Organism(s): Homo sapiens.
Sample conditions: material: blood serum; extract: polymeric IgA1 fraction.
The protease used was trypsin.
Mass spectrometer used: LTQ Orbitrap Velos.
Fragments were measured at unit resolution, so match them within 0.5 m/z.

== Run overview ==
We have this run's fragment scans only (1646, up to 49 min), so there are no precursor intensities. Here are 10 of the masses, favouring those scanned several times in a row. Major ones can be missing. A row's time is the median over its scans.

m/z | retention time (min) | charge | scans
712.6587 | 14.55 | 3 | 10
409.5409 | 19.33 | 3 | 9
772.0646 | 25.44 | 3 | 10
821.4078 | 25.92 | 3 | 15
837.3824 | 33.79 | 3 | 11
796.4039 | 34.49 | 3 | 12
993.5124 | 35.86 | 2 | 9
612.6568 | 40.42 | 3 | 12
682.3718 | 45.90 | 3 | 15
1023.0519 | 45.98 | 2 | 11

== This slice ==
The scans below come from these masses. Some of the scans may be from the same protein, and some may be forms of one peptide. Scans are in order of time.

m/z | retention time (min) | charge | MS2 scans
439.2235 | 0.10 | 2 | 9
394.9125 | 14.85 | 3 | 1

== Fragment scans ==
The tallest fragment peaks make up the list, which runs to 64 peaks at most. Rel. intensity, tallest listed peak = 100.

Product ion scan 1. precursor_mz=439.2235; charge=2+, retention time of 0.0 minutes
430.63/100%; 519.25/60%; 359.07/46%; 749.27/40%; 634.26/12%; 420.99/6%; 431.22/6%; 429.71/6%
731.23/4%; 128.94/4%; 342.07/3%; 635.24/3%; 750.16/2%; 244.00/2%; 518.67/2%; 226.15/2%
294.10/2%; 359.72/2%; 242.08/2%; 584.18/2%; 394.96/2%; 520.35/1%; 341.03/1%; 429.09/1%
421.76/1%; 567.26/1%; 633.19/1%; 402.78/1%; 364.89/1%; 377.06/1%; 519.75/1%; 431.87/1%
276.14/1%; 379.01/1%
Proposed sequence: FQTAADPK
Confidence: 90%
Peak annotations: 244.00 is y2 | 359.07 is y3 | 519.25 is b5 | 634.26 is b6 | 731.23 is b7 | 128.94 is y1-H2O | 226.15 is y2-H2O | 342.07 is y3-NH3 | 431.22 is b4-NH3 | 430.63 is prec-H2O^2+ | 635.24 is b6 isotope

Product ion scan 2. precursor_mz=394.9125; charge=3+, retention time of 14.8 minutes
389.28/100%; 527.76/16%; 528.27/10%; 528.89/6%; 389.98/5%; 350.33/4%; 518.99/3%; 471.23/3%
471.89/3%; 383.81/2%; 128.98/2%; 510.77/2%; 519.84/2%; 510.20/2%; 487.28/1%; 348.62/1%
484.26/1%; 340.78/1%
Proposed sequence: RPNVITLLEK
Confidence: 85%
Other possibilities: something unlisted [15%]
Peak annotations: 389.28 is y3 | 518.99 is b9^2+

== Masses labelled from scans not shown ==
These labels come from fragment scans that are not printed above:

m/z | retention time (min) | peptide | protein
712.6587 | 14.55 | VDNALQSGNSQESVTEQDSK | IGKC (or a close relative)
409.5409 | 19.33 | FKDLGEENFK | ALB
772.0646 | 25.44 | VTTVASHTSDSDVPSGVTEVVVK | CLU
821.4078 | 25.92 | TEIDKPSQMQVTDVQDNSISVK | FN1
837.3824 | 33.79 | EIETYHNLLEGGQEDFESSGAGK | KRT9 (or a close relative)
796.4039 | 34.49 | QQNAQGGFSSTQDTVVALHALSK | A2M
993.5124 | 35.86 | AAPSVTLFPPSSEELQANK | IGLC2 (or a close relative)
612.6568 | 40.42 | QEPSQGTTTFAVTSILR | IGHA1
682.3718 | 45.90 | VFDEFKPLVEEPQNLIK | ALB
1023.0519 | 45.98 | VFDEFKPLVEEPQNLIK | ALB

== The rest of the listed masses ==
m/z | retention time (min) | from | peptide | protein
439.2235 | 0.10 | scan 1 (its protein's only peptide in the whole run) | FQTAADPK | ABCA13 (rests on one peptide)
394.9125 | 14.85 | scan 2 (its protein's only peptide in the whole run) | RPNVITLLEK | ZNF667 (rests on one peptide)